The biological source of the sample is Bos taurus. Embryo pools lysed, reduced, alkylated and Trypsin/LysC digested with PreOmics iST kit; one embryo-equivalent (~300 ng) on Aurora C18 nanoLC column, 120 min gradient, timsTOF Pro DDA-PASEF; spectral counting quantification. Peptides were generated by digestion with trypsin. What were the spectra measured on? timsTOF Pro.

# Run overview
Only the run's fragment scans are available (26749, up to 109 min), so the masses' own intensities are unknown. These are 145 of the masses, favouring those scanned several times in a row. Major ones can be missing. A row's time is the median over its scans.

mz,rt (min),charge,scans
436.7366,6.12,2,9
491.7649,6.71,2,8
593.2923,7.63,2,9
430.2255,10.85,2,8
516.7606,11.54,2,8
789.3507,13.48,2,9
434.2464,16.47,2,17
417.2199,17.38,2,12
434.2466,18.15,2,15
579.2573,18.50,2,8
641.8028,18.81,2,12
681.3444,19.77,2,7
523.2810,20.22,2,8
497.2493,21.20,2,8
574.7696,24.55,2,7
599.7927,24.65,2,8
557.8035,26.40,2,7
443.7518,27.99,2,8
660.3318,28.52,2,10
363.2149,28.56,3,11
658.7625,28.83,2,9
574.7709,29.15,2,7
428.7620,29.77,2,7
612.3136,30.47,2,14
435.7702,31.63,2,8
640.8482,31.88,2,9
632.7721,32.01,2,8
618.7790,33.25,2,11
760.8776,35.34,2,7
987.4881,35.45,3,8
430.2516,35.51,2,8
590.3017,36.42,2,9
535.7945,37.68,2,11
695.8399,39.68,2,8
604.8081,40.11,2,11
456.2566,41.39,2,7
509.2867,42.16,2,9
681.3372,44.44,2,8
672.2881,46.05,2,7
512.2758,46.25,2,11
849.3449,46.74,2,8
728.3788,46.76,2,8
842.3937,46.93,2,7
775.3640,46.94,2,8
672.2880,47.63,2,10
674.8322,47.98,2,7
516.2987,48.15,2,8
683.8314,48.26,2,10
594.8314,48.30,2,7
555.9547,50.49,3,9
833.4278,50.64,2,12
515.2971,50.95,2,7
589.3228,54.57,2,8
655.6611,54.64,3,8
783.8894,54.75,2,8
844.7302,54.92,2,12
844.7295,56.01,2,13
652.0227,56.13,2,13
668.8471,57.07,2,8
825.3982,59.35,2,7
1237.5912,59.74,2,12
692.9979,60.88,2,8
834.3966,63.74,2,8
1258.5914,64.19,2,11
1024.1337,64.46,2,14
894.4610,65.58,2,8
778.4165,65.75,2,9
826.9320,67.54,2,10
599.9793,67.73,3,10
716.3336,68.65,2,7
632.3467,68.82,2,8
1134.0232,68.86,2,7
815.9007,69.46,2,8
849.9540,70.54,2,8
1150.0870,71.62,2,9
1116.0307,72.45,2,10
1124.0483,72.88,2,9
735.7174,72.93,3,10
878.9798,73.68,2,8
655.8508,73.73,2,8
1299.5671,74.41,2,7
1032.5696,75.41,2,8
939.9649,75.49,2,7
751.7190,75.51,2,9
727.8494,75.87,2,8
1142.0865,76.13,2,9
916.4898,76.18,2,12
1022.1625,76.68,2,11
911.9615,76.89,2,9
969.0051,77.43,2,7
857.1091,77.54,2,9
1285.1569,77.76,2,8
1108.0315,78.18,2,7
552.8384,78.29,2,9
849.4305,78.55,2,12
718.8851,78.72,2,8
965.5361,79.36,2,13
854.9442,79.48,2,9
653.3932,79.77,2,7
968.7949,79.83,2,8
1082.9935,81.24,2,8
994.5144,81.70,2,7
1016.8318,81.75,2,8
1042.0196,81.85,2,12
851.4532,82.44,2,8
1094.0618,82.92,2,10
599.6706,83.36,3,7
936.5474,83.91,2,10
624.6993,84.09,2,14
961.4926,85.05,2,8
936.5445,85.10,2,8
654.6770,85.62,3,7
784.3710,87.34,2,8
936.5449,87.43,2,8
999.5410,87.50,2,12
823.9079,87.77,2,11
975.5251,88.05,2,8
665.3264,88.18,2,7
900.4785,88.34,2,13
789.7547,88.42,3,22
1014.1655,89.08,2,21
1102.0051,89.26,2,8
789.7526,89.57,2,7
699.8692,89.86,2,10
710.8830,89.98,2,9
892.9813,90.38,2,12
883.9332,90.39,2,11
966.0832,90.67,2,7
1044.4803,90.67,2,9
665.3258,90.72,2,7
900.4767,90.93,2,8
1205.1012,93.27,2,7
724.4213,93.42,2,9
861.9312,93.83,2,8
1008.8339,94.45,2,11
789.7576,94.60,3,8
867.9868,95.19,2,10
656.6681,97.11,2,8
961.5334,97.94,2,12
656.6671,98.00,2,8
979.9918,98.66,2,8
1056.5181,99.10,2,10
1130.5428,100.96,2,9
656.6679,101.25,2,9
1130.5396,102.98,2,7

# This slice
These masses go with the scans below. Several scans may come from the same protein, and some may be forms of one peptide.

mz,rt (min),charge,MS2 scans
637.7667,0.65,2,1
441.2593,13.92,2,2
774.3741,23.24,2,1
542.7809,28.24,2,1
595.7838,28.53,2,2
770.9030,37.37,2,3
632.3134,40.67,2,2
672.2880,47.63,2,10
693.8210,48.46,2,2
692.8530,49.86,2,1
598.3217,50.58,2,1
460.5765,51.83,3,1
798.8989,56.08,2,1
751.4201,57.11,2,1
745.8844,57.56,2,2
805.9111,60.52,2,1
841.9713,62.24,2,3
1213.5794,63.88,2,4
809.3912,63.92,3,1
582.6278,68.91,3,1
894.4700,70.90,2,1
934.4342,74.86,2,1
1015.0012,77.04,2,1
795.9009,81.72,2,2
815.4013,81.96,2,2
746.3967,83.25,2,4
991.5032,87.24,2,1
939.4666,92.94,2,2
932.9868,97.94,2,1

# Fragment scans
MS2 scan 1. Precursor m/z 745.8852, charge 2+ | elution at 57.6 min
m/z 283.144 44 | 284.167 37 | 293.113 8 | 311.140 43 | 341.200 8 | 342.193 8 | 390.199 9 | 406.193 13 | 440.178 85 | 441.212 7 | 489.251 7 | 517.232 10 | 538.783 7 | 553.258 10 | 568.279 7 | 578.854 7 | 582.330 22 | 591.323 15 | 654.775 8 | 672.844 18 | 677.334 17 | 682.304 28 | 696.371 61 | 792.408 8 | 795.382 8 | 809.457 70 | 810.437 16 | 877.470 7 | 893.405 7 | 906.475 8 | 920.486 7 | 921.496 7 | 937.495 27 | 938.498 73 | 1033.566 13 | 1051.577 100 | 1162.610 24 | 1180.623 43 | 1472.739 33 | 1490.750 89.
Rank 1: FYELELNIQGHK [very high]
Protein: Ubiquitin carboxyl-terminal hydrolase 48 (USP48, A0AAA9TUA9)
Annotated peaks: 1051.577 -> y9, 1490.750 -> precursor, 440.178 -> b3, 938.498 -> y8, 809.457 -> y7, 696.371 -> y6, 283.144 -> a2, 311.140 -> b2, 1180.623 -> y10, 284.167 -> y2, 682.304 -> b5, 1162.610 -> y10-H2O, 582.330 -> y5, 1033.566 -> y9-H2O, 406.193 -> YEL internal, 553.258 -> b4, 795.382 -> b6, 293.113 -> YE internal, 921.496 -> y8-H2O iso1, 920.486 -> y8-H2O

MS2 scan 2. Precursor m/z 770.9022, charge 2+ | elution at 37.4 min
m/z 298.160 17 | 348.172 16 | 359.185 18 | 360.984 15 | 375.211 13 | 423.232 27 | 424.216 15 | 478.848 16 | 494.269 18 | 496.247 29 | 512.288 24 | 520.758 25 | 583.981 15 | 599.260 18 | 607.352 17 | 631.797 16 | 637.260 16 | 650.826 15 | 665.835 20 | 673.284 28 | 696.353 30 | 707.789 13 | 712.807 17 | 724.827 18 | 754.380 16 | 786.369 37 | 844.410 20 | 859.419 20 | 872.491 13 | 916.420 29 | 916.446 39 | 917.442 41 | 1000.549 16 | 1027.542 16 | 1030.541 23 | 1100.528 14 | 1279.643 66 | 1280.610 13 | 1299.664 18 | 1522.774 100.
Rank 1: QLAQALGYTVHDPK [high]
Protein: Serpin E3 (SERPINE3, A6QQ92)
Annotated peaks: 1279.643 -> b12-H2O, 917.442 -> y8 iso1, 916.446 -> y8, 696.353 -> y6, 496.247 -> y4, 423.232 -> b4-H2O, 512.288 -> b5, 859.419 -> y7, 359.185 -> y3, 494.269 -> b5-H2O, 1299.664 -> y12, 607.352 -> b6-H2O, 1027.542 -> b10-H2O, 424.216 -> b4-NH3, 1280.610 -> b12-NH3

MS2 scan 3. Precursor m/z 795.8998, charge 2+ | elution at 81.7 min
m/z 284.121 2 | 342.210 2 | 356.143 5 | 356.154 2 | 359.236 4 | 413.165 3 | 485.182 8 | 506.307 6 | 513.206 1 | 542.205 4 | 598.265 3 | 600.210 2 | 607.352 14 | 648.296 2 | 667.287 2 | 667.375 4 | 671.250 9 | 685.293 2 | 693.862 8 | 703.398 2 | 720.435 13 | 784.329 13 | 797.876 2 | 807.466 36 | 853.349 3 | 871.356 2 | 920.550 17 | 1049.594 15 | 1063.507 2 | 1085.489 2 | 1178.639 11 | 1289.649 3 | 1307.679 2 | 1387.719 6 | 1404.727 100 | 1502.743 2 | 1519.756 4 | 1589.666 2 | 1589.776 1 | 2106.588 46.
Rank 1: ADPEEELSLTFALR [very high]
Protein: Tripeptidyl-peptidase 1 (TPP1, Q0V8B6)
Annotated peaks: 1404.727 -> y12, 807.466 -> y7, 920.550 -> y8, 1049.594 -> y9, 607.352 -> y5, 720.435 -> y6, 784.329 -> b7, 1178.639 -> y10, 671.250 -> b6, 485.182 -> PEEE internal, 693.862 -> y12-H2O^2+, 506.307 -> y4, 1387.719 -> y12-NH3, 356.143 -> PEE internal, 359.236 -> y3, 542.205 -> b5, 1519.756 -> y13, 598.265 -> PEEEL internal, 413.165 -> b4, 1289.649 -> y11-H2O, 853.349 -> b8-H2O, 871.356 -> b8, 1502.743 -> y13-NH3, 1085.489 -> b10, 342.210 -> y3-NH3, 284.121 -> b3, 703.398 -> y6-NH3, 1307.679 -> y11

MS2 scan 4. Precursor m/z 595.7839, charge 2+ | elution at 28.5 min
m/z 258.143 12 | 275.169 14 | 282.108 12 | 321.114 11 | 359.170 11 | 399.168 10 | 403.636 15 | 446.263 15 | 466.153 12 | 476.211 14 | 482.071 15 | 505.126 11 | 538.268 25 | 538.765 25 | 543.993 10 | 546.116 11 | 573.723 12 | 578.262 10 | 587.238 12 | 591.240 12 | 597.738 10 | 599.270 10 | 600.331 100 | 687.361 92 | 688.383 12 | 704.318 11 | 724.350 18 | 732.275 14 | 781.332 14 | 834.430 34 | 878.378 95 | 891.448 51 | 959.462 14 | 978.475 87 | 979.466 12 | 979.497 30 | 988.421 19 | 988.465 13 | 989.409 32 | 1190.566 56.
Rank 1: DPSGFSPEVQK [very high]
Protein: Retinol-binding protein 4 (RBP4, P18902)
Annotated peaks: 600.331 -> y5, 687.361 -> y6, 978.475 -> y9, 1190.566 -> precursor, 891.448 -> y8, 834.430 -> y7, 538.765 -> y10^2+ iso1, 538.268 -> y10^2+, 476.211 -> PSGFS internal, 275.169 -> y2, 258.143 -> y2-NH3, 282.108 -> b3-H2O, 591.240 -> b6

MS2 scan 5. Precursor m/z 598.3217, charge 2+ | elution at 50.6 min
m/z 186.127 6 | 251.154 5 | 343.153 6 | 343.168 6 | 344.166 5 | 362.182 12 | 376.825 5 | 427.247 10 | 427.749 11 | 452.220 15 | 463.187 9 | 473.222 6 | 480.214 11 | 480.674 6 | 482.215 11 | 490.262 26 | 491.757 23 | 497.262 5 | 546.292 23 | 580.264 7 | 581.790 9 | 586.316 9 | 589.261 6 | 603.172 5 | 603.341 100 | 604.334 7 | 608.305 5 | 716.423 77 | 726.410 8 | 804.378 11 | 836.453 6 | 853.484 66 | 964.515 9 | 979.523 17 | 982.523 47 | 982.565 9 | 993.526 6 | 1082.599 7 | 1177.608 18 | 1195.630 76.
Rank 1: NVEHILDSLR [very high]
Protein: NAD kinase 2, mitochondrial (NADK2, A0A3Q1LR42)
Annotated peaks: 603.341 -> y5, 716.423 -> y6, 1195.630 -> precursor, 853.484 -> y7, 982.523 -> y8, 490.262 -> y4, 491.757 -> y8^2+, 452.220 -> a4, 480.214 -> b4, 804.378 -> b7-NH3, 427.247 -> y7^2+, 586.316 -> y5-NH3, 463.187 -> b4-NH3, 964.515 -> y8-H2O, 836.453 -> y7-NH3, 343.153 -> b3, 186.127 -> a2

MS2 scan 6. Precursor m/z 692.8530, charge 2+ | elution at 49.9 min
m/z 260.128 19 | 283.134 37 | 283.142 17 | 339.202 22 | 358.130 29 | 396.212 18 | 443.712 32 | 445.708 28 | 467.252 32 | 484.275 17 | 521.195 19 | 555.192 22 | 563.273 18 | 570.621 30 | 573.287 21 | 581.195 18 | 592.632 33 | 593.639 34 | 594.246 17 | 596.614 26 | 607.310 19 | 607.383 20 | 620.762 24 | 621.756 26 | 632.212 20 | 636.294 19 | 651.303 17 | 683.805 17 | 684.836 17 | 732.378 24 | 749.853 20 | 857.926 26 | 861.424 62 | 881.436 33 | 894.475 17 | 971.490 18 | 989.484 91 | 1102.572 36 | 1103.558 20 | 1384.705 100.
Rank 1: GPQLQEEVESLR [high]
Protein: Unconventional myosin-Vb (MYO5B, A0A3Q1MKF2)
Annotated peaks: 1384.705 -> precursor, 989.484 -> y8, 861.424 -> y7, 1102.572 -> y9, 881.436 -> b8, 732.378 -> y6, 339.202 -> PQL internal, 636.294 -> b6-NH3, 607.310 -> y10-NH3^2+, 971.490 -> y8-H2O, 283.142 -> b3

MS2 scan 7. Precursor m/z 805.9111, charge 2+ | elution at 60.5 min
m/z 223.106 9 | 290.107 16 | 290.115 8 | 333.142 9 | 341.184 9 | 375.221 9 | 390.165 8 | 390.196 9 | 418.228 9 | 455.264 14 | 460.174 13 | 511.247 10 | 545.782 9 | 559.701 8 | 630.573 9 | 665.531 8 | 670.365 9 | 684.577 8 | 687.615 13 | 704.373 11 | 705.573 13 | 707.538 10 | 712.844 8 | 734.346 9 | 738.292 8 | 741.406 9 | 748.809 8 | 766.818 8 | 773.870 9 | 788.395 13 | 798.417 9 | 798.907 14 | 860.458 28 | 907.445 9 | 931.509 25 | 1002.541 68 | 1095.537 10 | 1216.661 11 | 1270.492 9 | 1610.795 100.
Rank 1: YSGSTIAAGVVTEIKD [high]
Protein: HBS1-like protein (HBS1L, Q2KHZ2)
Annotated peaks: 1002.541 -> y10, 860.458 -> y8, 931.509 -> y9, 704.373 -> y6, 1216.661 -> y12, 375.221 -> y3, 223.106 -> a2, 907.445 -> b10, 290.115 -> b3-H2O

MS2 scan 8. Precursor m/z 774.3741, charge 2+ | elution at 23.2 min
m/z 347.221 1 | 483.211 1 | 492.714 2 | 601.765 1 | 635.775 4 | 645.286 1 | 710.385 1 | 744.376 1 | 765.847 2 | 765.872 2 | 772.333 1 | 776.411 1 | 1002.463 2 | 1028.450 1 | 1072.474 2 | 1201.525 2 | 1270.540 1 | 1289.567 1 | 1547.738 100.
Rank 1: ELRDEEQTAESIK [high]
Protein: DNA replication licensing factor MCM6 (MCM6, Q2KIZ8)
Annotated peaks: 635.775 -> b11-H2O^2+, 765.872 -> precursor-NH3^2+, 1072.474 -> b9, 492.714 -> b8-NH3^2+, 1201.525 -> b10, 1270.540 -> b11-H2O, 772.333 -> b6, 776.411 -> y7

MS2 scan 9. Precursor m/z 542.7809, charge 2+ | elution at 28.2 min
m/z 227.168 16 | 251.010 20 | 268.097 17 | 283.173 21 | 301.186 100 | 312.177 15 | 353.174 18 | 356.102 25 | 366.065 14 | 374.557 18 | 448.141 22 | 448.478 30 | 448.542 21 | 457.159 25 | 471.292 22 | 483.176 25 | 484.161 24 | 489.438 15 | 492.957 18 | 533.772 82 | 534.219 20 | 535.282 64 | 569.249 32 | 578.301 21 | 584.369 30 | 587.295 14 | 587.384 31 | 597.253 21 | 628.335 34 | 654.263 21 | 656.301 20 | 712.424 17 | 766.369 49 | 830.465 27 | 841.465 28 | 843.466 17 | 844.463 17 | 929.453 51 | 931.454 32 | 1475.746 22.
Rank 1: QDEQIGLPGK [very high]
Protein: DNA topoisomerase 2 (TOP2A, F1MDU7)
Annotated peaks: 301.186 -> y3, 533.772 -> precursor-H2O^2+, 766.369 -> b7-H2O, 584.369 -> y6, 841.465 -> y8, 483.176 -> b4-H2O, 356.102 -> b3-NH3, 484.161 -> b4-NH3, 471.292 -> y5, 654.263 -> b6-NH3, 597.253 -> b5-NH3, 283.173 -> y3-H2O, 712.424 -> y7

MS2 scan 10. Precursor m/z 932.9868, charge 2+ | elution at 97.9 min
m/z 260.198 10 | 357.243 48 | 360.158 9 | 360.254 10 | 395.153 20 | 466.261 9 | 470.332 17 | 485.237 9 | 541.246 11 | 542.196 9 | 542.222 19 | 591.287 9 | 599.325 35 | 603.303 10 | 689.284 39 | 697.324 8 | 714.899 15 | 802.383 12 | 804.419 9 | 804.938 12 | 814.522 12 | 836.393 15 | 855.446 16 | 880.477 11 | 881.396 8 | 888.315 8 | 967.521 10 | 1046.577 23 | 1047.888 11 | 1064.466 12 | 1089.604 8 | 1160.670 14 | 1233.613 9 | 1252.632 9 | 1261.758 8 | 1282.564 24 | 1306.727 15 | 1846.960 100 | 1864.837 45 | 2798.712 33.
Rank 1: QEGPFFLDFNSIIPIK [high]
Protein: Calpain-7 (CAPN7, E1BIX3)
Annotated peaks: 357.243 -> y3, 689.284 -> b6-NH3, 1282.564 -> b11, 1046.577 -> y9, 395.153 -> b4-NH3, 542.222 -> b5-NH3, 470.332 -> y4, 1306.727 -> y11, 1064.466 -> b9-NH3, 802.383 -> b7-NH3, 541.246 -> b5-H2O, 260.198 -> y2

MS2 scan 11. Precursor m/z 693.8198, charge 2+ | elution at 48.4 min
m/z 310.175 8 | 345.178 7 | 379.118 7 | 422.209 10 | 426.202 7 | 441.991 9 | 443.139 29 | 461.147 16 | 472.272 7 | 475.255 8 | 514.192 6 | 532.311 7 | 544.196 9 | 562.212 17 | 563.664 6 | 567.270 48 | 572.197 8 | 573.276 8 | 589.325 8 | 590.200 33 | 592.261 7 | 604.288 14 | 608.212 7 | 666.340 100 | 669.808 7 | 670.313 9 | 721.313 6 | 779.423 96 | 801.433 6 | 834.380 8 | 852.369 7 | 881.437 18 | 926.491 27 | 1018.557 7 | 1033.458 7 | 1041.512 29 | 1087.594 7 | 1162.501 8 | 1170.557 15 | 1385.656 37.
Rank 1: ESEDFIVEQYK [very high]
Protein: DNA replication licensing factor MCM6 (MCM6, Q2KIZ8)
Annotated peaks: 666.340 -> y5, 779.423 -> y6, 567.270 -> y4, 590.200 -> b5-H2O, 443.139 -> b4-H2O, 1041.512 -> y8, 926.491 -> y7, 461.147 -> b4, 1170.557 -> y9, 310.175 -> y2, 608.212 -> b5

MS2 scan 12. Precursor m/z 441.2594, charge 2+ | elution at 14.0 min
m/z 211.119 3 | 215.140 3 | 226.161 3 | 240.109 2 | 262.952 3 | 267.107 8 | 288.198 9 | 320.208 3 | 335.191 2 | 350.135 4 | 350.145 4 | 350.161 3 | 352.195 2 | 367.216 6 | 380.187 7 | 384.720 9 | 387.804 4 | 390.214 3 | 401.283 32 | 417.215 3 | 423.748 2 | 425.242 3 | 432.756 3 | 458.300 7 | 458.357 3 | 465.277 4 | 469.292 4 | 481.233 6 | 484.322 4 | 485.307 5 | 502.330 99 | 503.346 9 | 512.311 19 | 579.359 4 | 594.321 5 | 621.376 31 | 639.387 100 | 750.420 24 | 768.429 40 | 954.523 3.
Rank 1: LEHTLLR [very high]
Protein: 1-aminocyclopropane-1-carboxylate synthase homolog (inactive) like (ACCSL, A0AAA9T1J8)
Annotated peaks: 639.387 -> y5, 502.330 -> y4, 768.429 -> y6, 401.283 -> y3, 621.376 -> y5-H2O, 750.420 -> y6-H2O, 384.720 -> y6^2+, 288.198 -> y2, 267.107 -> EH internal, 380.187 -> b3, 481.233 -> b4, 594.321 -> b5, 485.307 -> y4-NH3, 465.277 -> HTLL internal, 484.322 -> y4-H2O, 432.756 -> precursor-NH3^2+, 215.140 -> a2, 352.195 -> a3

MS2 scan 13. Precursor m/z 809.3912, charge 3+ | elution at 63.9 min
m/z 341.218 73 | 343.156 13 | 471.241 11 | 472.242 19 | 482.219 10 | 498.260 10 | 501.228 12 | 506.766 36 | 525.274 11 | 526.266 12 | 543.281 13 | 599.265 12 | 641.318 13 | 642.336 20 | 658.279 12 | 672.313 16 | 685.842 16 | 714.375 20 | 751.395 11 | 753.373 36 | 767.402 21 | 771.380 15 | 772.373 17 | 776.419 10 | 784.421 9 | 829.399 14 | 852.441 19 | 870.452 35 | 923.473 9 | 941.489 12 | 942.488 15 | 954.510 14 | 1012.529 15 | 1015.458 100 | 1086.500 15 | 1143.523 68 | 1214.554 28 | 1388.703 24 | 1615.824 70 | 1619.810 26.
Rank 1: EVAEAATVVAAAEAGAGEDASSQPPK [high]
Protein: Synaptic vesicle membrane protein VAT-1 homolog (VAT1, F1MUP9)
Annotated peaks: 1015.458 -> y10, 341.218 -> y3, 1143.523 -> y12, 753.373 -> b8-H2O, 870.452 -> b9, 1214.554 -> y13, 714.375 -> y7, 852.441 -> b9-H2O, 672.313 -> b7, 1086.500 -> y11, 771.380 -> b8, 1012.529 -> b11, 829.399 -> y8, 941.489 -> b10, 599.265 -> y13-NH3^2+, 482.219 -> b5-H2O, 923.473 -> b10-H2O

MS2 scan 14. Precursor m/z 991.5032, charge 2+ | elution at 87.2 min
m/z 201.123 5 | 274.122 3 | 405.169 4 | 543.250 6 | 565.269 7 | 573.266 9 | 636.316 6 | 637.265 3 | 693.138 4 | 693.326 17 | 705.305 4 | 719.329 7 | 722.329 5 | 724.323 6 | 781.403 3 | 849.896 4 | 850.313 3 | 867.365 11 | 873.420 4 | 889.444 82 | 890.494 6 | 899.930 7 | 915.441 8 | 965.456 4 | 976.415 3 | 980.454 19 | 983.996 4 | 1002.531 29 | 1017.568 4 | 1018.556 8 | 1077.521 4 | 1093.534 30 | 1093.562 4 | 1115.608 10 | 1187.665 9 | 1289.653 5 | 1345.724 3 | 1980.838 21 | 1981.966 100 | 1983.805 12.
Rank 1: LAMQEFM[Oxidation]ILPVGAENFR [high]
Protein: Alpha-enolase (ENO1, Q9XSJ4)
Annotated peaks: 1981.966 -> precursor, 889.444 -> y8, 1093.534 -> b9, 1002.531 -> y9, 980.454 -> b8, 693.326 -> y6, 867.365 -> b7, 1115.608 -> y10, 573.266 -> b5, 565.269 -> y4, 1289.653 -> b11, 1345.724 -> y12-CH4SO

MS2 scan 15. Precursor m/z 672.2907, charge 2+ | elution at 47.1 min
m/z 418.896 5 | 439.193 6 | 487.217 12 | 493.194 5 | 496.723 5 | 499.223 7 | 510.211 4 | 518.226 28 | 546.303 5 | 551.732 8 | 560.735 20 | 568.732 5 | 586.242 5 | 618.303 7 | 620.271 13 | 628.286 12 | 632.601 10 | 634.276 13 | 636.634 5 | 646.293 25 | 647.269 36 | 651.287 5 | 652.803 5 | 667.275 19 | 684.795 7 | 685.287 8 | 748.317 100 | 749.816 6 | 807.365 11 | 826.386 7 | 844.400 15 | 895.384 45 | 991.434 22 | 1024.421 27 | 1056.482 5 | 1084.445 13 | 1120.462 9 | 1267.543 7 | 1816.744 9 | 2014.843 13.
Rank 1: none found

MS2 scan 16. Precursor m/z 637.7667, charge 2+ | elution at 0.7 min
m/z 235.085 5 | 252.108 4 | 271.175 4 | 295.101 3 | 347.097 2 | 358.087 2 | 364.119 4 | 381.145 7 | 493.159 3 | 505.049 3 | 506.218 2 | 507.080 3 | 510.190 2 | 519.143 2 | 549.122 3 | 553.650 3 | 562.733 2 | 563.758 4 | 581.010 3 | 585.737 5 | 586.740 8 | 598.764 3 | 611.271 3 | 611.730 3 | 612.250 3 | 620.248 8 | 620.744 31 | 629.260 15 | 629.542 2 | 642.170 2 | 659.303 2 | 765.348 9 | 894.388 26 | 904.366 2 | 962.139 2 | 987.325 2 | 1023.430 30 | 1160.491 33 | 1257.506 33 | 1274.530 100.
Rank 1: NHEEEM[Oxidation]NSLR [high]
Protein: Keratin, type I cytoskeletal 14 (KRT14, F1MC11) (or a close relative)
Annotated peaks: 1274.530 -> precursor, 1160.491 -> y9, 1023.430 -> y8, 894.388 -> y7, 629.260 -> precursor-NH3^2+, 765.348 -> y6, 381.145 -> b3, 252.108 -> b2, 271.175 -> y2-NH3, 364.119 -> b3-NH3, 493.159 -> b4-NH3, 510.190 -> b4

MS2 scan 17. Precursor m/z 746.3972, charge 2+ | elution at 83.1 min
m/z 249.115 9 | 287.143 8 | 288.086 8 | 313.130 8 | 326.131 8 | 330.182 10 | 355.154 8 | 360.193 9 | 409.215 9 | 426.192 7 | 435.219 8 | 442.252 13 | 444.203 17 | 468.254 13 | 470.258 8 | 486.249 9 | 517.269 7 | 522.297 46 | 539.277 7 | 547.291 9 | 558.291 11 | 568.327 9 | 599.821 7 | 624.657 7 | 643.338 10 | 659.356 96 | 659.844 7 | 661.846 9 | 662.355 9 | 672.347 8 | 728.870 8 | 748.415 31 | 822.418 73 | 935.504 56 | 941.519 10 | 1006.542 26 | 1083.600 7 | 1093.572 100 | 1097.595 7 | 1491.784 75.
Rank 1: GIDISALYHLSFR [very high]
Protein: 1-aminocyclopropane-1-carboxylate synthase homolog (inactive) like (ACCSL, A0AAA9T1J8)
Annotated peaks: 1093.572 -> y9, 659.356 -> y5, 1491.784 -> precursor, 822.418 -> y6, 935.504 -> y7, 522.297 -> y4, 1006.542 -> y8, 468.254 -> y7^2+, 547.291 -> y9^2+, 409.215 -> y3, 486.249 -> b5, 435.219 -> SALY internal, 539.277 -> b6-H2O

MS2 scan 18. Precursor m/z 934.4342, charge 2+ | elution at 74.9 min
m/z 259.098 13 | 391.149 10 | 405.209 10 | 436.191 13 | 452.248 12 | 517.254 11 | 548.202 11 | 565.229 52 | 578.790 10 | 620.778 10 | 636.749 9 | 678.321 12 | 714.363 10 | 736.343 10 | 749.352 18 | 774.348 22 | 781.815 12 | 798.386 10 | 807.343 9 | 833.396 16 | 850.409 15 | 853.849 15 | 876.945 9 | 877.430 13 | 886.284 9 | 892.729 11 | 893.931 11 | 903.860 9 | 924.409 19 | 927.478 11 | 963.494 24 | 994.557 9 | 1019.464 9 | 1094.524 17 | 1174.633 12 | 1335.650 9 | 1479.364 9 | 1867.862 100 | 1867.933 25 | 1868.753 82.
Rank 1: M[Oxidation]QQLEQMLTALDQM[Oxidation]R [very high]
Protein: Signal transducer and activator of transcription 3 (STAT3, P61635)
Annotated peaks: 1867.862 -> precursor, 565.229 -> y4, 963.494 -> y8, 774.348 -> b6, 749.352 -> y6, 1094.524 -> y9, 833.396 -> y7-NH3, 850.409 -> y7, 678.321 -> y5, 517.254 -> b4

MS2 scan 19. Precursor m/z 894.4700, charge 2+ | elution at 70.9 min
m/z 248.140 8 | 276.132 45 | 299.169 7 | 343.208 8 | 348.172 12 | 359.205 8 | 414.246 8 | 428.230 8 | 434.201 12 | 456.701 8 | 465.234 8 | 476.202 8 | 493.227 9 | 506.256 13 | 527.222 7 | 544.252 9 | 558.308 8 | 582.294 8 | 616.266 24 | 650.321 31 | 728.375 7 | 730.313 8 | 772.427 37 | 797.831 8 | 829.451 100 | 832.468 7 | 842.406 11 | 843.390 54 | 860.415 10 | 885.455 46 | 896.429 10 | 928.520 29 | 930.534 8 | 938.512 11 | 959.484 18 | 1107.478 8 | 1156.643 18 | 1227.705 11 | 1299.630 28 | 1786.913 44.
Rank 1: QFASQANIVGPWIQTK [high]
Protein: Alpha-actinin-4 (ACTN4, A5D7D1)
Annotated peaks: 829.451 -> y7, 843.390 -> b8-NH3, 885.455 -> precursor-H2O^2+, 276.132 -> b2, 772.427 -> y6, 928.520 -> y8, 1299.630 -> b12, 616.266 -> b6-NH3, 959.484 -> b9, 434.201 -> b4, 842.406 -> b8-H2O, 860.415 -> b8, 544.252 -> b5-H2O, 248.140 -> a2, 730.313 -> b7-NH3, 299.169 -> ANI internal

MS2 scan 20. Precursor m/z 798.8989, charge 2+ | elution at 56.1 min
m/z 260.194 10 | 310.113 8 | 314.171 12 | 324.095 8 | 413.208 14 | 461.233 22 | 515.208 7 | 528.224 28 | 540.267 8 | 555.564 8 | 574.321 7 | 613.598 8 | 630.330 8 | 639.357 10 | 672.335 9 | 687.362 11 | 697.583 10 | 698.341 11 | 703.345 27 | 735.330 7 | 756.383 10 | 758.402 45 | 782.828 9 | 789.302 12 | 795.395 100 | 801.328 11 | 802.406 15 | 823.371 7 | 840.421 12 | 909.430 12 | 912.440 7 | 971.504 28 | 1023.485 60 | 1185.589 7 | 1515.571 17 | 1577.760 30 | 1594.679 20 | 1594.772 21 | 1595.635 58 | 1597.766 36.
Rank 1: AIEFLNNPPEEAPR [high]
Protein: La-related protein 7 (LARP7, A0A3Q1LP50)
Annotated peaks: 795.395 -> y7, 1023.485 -> y9, 461.233 -> b4, 802.406 -> b7, 314.171 -> b3, 909.430 -> y8, 698.341 -> y6, 574.321 -> b5

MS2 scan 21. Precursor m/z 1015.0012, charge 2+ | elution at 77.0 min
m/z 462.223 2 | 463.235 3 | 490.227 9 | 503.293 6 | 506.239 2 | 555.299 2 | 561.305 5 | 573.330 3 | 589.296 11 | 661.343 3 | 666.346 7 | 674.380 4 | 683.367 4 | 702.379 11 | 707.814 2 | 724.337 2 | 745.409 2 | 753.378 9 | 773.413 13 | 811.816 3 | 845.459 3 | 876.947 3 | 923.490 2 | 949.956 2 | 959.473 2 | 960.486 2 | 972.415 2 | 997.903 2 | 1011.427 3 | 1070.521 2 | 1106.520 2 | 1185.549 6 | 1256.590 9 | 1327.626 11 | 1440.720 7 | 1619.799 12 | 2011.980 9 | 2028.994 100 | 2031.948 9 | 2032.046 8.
Rank 1: FEGGVVIAADM[Oxidation]LGSYGSLAR [very high]
Protein: Proteasome subunit beta type-4 (PSMB4, Q3T108)
Annotated peaks: 2028.994 -> precursor, 773.413 -> b8, 702.379 -> b7, 1327.626 -> y13, 589.296 -> b6, 1256.590 -> y12, 490.227 -> b5, 753.378 -> y7, 666.346 -> y6, 1440.720 -> y14, 503.293 -> y5, 1185.549 -> y11, 561.305 -> a6, 674.380 -> a7, 876.947 -> y18^2+, 923.490 -> y9, 959.473 -> b10, 1106.520 -> b11, 1070.521 -> y10

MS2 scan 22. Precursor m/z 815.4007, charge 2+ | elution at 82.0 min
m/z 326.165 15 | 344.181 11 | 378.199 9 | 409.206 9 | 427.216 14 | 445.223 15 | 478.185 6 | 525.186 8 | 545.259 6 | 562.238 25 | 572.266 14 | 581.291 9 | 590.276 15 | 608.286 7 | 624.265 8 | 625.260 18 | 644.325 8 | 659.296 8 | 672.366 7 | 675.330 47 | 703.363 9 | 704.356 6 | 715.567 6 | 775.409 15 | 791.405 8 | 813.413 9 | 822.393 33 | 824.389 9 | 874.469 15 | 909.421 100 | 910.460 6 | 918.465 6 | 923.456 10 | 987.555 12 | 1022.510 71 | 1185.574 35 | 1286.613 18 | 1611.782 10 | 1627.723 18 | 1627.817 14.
Rank 1: ETLTYLSFLEEER [very high]
Protein: Huntingtin-interacting protein 1 (HIP1, F1MWF0)
Annotated peaks: 909.421 -> y7, 1022.510 -> y8, 675.330 -> y5, 1185.574 -> y9, 822.393 -> y6, 562.238 -> y4, 1286.613 -> y10, 326.165 -> b3-H2O, 445.223 -> b4, 590.276 -> b5-H2O, 427.216 -> b4-H2O, 344.181 -> b3, 378.199 -> LTY internal, 703.363 -> b6-H2O, 608.286 -> b5

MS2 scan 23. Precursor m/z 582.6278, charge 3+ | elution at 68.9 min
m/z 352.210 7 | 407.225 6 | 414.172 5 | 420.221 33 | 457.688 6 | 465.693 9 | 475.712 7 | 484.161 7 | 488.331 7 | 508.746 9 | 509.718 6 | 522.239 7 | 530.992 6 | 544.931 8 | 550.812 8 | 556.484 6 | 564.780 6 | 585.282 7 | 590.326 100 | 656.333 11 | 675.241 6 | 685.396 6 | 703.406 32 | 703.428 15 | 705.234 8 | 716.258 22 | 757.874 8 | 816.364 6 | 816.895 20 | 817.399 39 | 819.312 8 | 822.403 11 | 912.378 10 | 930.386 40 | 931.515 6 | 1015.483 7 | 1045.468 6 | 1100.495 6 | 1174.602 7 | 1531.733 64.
Rank 1: LTGYHDQDLLGIWSK [very high]
Protein: Prostatic acid phosphatase (ACP3, A6H730)
Annotated peaks: 590.326 -> y5, 1531.733 -> y13, 930.386 -> b8, 817.399 -> y14^2+ iso1, 420.221 -> y3, 703.406 -> y6, 816.895 -> y14^2+, 656.333 -> y11^2+, 912.378 -> b8-H2O, 465.693 -> b8^2+, 544.931 -> y14^3+, 522.239 -> b9^2+, 1174.602 -> y10, 352.210 -> y6^2+, 931.515 -> y8, 685.396 -> y6-H2O

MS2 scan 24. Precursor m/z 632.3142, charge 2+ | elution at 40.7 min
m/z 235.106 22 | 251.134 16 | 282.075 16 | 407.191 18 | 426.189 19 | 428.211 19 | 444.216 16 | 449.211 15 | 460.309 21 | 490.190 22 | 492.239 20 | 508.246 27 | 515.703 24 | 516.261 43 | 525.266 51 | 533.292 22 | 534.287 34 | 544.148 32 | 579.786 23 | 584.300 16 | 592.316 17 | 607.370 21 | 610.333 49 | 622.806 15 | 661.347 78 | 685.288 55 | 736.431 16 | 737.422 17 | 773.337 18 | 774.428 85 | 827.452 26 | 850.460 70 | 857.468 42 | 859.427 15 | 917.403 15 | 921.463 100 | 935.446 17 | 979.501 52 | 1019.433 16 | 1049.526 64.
Rank 1: DVQM[Oxidation]LQDAISK [very high]
Protein: Hsp90 co-chaperone Cdc37 (CDC37, Q5EAC6)
Annotated peaks: 921.463 -> y8, 774.428 -> y7, 661.347 -> y6, 1049.526 -> y9, 525.266 -> y9^2+, 516.261 -> y5-NH3, 857.468 -> y8-CH4SO, 490.190 -> b4, 533.292 -> y5, 428.211 -> LQDA internal, 917.403 -> b8

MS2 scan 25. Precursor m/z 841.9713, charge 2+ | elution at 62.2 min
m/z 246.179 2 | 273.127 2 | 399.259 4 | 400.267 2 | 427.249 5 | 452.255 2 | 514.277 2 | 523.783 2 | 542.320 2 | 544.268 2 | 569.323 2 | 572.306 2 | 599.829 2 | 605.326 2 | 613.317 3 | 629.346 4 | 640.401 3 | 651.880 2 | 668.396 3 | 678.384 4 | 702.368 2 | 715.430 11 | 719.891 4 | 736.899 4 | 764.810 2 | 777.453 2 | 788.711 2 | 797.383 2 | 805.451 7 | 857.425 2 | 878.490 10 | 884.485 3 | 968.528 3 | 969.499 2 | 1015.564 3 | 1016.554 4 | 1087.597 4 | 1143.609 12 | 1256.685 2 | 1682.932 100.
Rank 1: VIDVIGAHYPGTLTVK [high]
Protein: Galactocerebrosidase (GALC, A0AAA9SDL9)
Annotated peaks: 1682.932 -> precursor, 1143.609 -> y11, 715.430 -> y7, 878.490 -> y8, 805.451 -> b8, 427.249 -> b4, 399.259 -> a4, 678.384 -> y13^2+, 668.396 -> b7, 1015.564 -> y9, 640.401 -> a7, 777.453 -> a8, 569.323 -> PGTLTV internal, 246.179 -> y2, 1256.685 -> y12, 572.306 -> y11^2+

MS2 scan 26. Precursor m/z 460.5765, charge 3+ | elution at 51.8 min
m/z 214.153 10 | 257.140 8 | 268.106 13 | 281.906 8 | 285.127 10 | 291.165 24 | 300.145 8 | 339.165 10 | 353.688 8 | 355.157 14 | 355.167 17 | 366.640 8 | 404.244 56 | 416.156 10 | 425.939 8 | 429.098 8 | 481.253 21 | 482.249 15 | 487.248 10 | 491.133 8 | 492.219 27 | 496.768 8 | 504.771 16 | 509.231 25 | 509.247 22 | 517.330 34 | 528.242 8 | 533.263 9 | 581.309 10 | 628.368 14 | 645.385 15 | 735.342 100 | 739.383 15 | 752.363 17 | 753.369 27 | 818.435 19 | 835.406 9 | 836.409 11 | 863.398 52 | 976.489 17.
Rank 1: [Gln->pyro-Glu]-QLFHPEQLISGK [very high]
Protein: Tubulin alpha-1C chain (TUBA1C, Q3ZCJ7)
Annotated peaks: 735.342 -> b6, 404.244 -> y4, 863.398 -> b7, 517.330 -> y5, 492.219 -> b4-NH3, 291.165 -> y3, 509.247 -> b4, 481.253 -> a4, 355.167 -> b3-NH3, 976.489 -> b8, 504.771 -> y9^2+, 645.385 -> y6, 628.368 -> y6-NH3, 355.157 -> PEQ internal, 835.406 -> a7

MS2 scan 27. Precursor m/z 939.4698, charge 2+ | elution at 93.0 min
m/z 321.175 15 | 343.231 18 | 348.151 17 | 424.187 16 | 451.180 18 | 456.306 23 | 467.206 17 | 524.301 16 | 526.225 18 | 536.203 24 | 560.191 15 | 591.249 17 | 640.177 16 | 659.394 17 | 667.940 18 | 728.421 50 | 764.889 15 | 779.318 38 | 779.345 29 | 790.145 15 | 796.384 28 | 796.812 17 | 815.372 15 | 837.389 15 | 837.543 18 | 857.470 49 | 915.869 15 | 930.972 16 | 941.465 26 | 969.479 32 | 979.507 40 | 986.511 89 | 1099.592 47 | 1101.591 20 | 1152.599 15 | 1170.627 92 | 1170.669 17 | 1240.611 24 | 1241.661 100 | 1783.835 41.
Rank 1: TSDFWAALEEASNLPVK [high]
Protein: Glutamyl aminopeptidase (ENPEP, Q32LQ0)
Annotated peaks: 1241.661 -> y12, 1170.627 -> y11, 986.511 -> y9, 728.421 -> y7, 857.470 -> y8, 1099.592 -> y10, 969.479 -> y9-NH3, 779.345 -> b7, 456.306 -> y4, 343.231 -> y3, 451.180 -> b4, 1152.599 -> y11-H2O

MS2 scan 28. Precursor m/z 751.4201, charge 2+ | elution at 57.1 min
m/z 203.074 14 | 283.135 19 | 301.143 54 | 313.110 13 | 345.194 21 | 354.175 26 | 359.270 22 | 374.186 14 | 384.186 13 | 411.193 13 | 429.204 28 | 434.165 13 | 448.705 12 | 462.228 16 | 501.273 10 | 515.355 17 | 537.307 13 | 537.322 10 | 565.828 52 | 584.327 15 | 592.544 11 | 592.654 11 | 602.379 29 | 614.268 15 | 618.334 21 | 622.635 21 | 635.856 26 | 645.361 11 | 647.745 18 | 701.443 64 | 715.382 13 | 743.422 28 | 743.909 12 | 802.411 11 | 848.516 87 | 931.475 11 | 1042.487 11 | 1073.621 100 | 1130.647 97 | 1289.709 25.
Rank 1: VNSAGPQFVSGVIVK [very high]
Protein: La-related protein 7 (LARP7, A0A3Q1LP50)
Annotated peaks: 1073.621 -> y10, 1130.647 -> y11, 848.516 -> y8, 701.443 -> y7, 301.143 -> b3, 565.828 -> y11^2+, 602.379 -> y6, 429.204 -> b5, 354.175 -> b4-H2O, 635.856 -> y13-H2O^2+, 359.270 -> y3, 283.135 -> b3-H2O, 515.355 -> y5, 462.228 -> QFVS internal, 411.193 -> b5-H2O, 537.322 -> y10^2+

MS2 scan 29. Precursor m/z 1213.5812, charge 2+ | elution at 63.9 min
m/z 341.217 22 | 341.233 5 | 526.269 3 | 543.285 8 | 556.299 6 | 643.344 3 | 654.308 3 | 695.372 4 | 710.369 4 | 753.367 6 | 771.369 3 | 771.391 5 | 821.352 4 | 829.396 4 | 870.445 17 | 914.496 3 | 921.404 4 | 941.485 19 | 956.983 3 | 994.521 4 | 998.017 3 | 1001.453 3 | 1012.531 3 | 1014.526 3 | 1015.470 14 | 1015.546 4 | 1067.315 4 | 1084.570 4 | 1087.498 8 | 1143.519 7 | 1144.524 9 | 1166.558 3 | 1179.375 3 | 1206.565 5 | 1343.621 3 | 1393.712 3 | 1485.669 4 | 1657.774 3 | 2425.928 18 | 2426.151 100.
The same neutral mass as scan 13, in a different charge state and at about the same time. The peaks in common include scan 13's b8, b9, b10, b11, y3, y8, y10 and y12.
Rank 1: EVAEAATVVAAAEAGAGEDASSQPPK [high]
Protein: Synaptic vesicle membrane protein VAT-1 homolog (VAT1, F1MUP9)
Annotated peaks: 2426.151 -> precursor, 341.217 -> y3, 941.485 -> b10, 870.445 -> b9, 1015.470 -> y10, 1144.524 -> y12 iso1, 1143.519 -> y12, 753.367 -> b8-H2O, 556.299 -> y5, 771.391 -> b8, 994.521 -> b11-H2O, 829.396 -> y8, 1485.669 -> y16, 1343.621 -> y14, 654.308 -> b7-H2O, 1012.531 -> b11, 643.344 -> y6, 1393.712 -> b16-H2O

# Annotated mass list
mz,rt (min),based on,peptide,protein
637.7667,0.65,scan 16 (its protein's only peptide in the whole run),NHEEEM[Oxidation]NSLR,KRT14 (or a close relative) (rests on one peptide)
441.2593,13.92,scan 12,LEHTLLR,ACCSL
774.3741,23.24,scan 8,ELRDEEQTAESIK,MCM6
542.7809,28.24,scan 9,QDEQIGLPGK,TOP2A
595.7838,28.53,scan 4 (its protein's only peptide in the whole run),DPSGFSPEVQK,RBP4 (rests on one peptide)
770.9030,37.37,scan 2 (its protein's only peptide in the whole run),QLAQALGYTVHDPK,SERPINE3 (rests on one peptide)
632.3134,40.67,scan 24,DVQM[Oxidation]LQDAISK,CDC37
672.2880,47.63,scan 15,unknown,-
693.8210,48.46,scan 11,ESEDFIVEQYK,MCM6
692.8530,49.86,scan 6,GPQLQEEVESLR,MYO5B
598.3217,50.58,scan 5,NVEHILDSLR,NADK2
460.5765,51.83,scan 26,[Gln->pyro-Glu]-QLFHPEQLISGK,TUBA1C
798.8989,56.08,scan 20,AIEFLNNPPEEAPR,LARP7
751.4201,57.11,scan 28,VNSAGPQFVSGVIVK,LARP7
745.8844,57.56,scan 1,FYELELNIQGHK,USP48
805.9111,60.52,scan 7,YSGSTIAAGVVTEIKD,HBS1L
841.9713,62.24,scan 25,VIDVIGAHYPGTLTVK,GALC
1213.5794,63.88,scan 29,EVAEAATVVAAAEAGAGEDASSQPPK,VAT1
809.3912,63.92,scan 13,EVAEAATVVAAAEAGAGEDASSQPPK,VAT1
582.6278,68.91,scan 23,LTGYHDQDLLGIWSK,ACP3
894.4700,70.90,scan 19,QFASQANIVGPWIQTK,ACTN4
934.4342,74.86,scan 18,M[Oxidation]QQLEQMLTALDQM[Oxidation]R,STAT3
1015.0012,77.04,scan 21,FEGGVVIAADM[Oxidation]LGSYGSLAR,PSMB4
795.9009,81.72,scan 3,ADPEEELSLTFALR,TPP1
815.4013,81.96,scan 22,ETLTYLSFLEEER,HIP1
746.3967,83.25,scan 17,GIDISALYHLSFR,ACCSL
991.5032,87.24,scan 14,LAMQEFM[Oxidation]ILPVGAENFR,ENO1
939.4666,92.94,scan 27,TSDFWAALEEASNLPVK,ENPEP
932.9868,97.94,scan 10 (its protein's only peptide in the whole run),QEGPFFLDFNSIIPIK,CAPN7 (rests on one peptide)

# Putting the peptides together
- Scans 8 and 11: 2 peptides of DNA replication licensing factor MCM6 (MCM6, Q2KIZ8). These scans cover residues 314-326 and 589-599 of its 821 residues.
- Scans 12 and 17: 2 peptides of 1-aminocyclopropane-1-carboxylate synthase homolog (inactive) like (ACCSL, A0AAA9T1J8). These scans cover residues 276-288 and 443-449 of its 723 residues.
- Scans 20 and 28: 2 peptides of La-related protein 7 (LARP7, A0A3Q1LP50). These scans cover residues 180-193 and 440-454 of its 578 residues.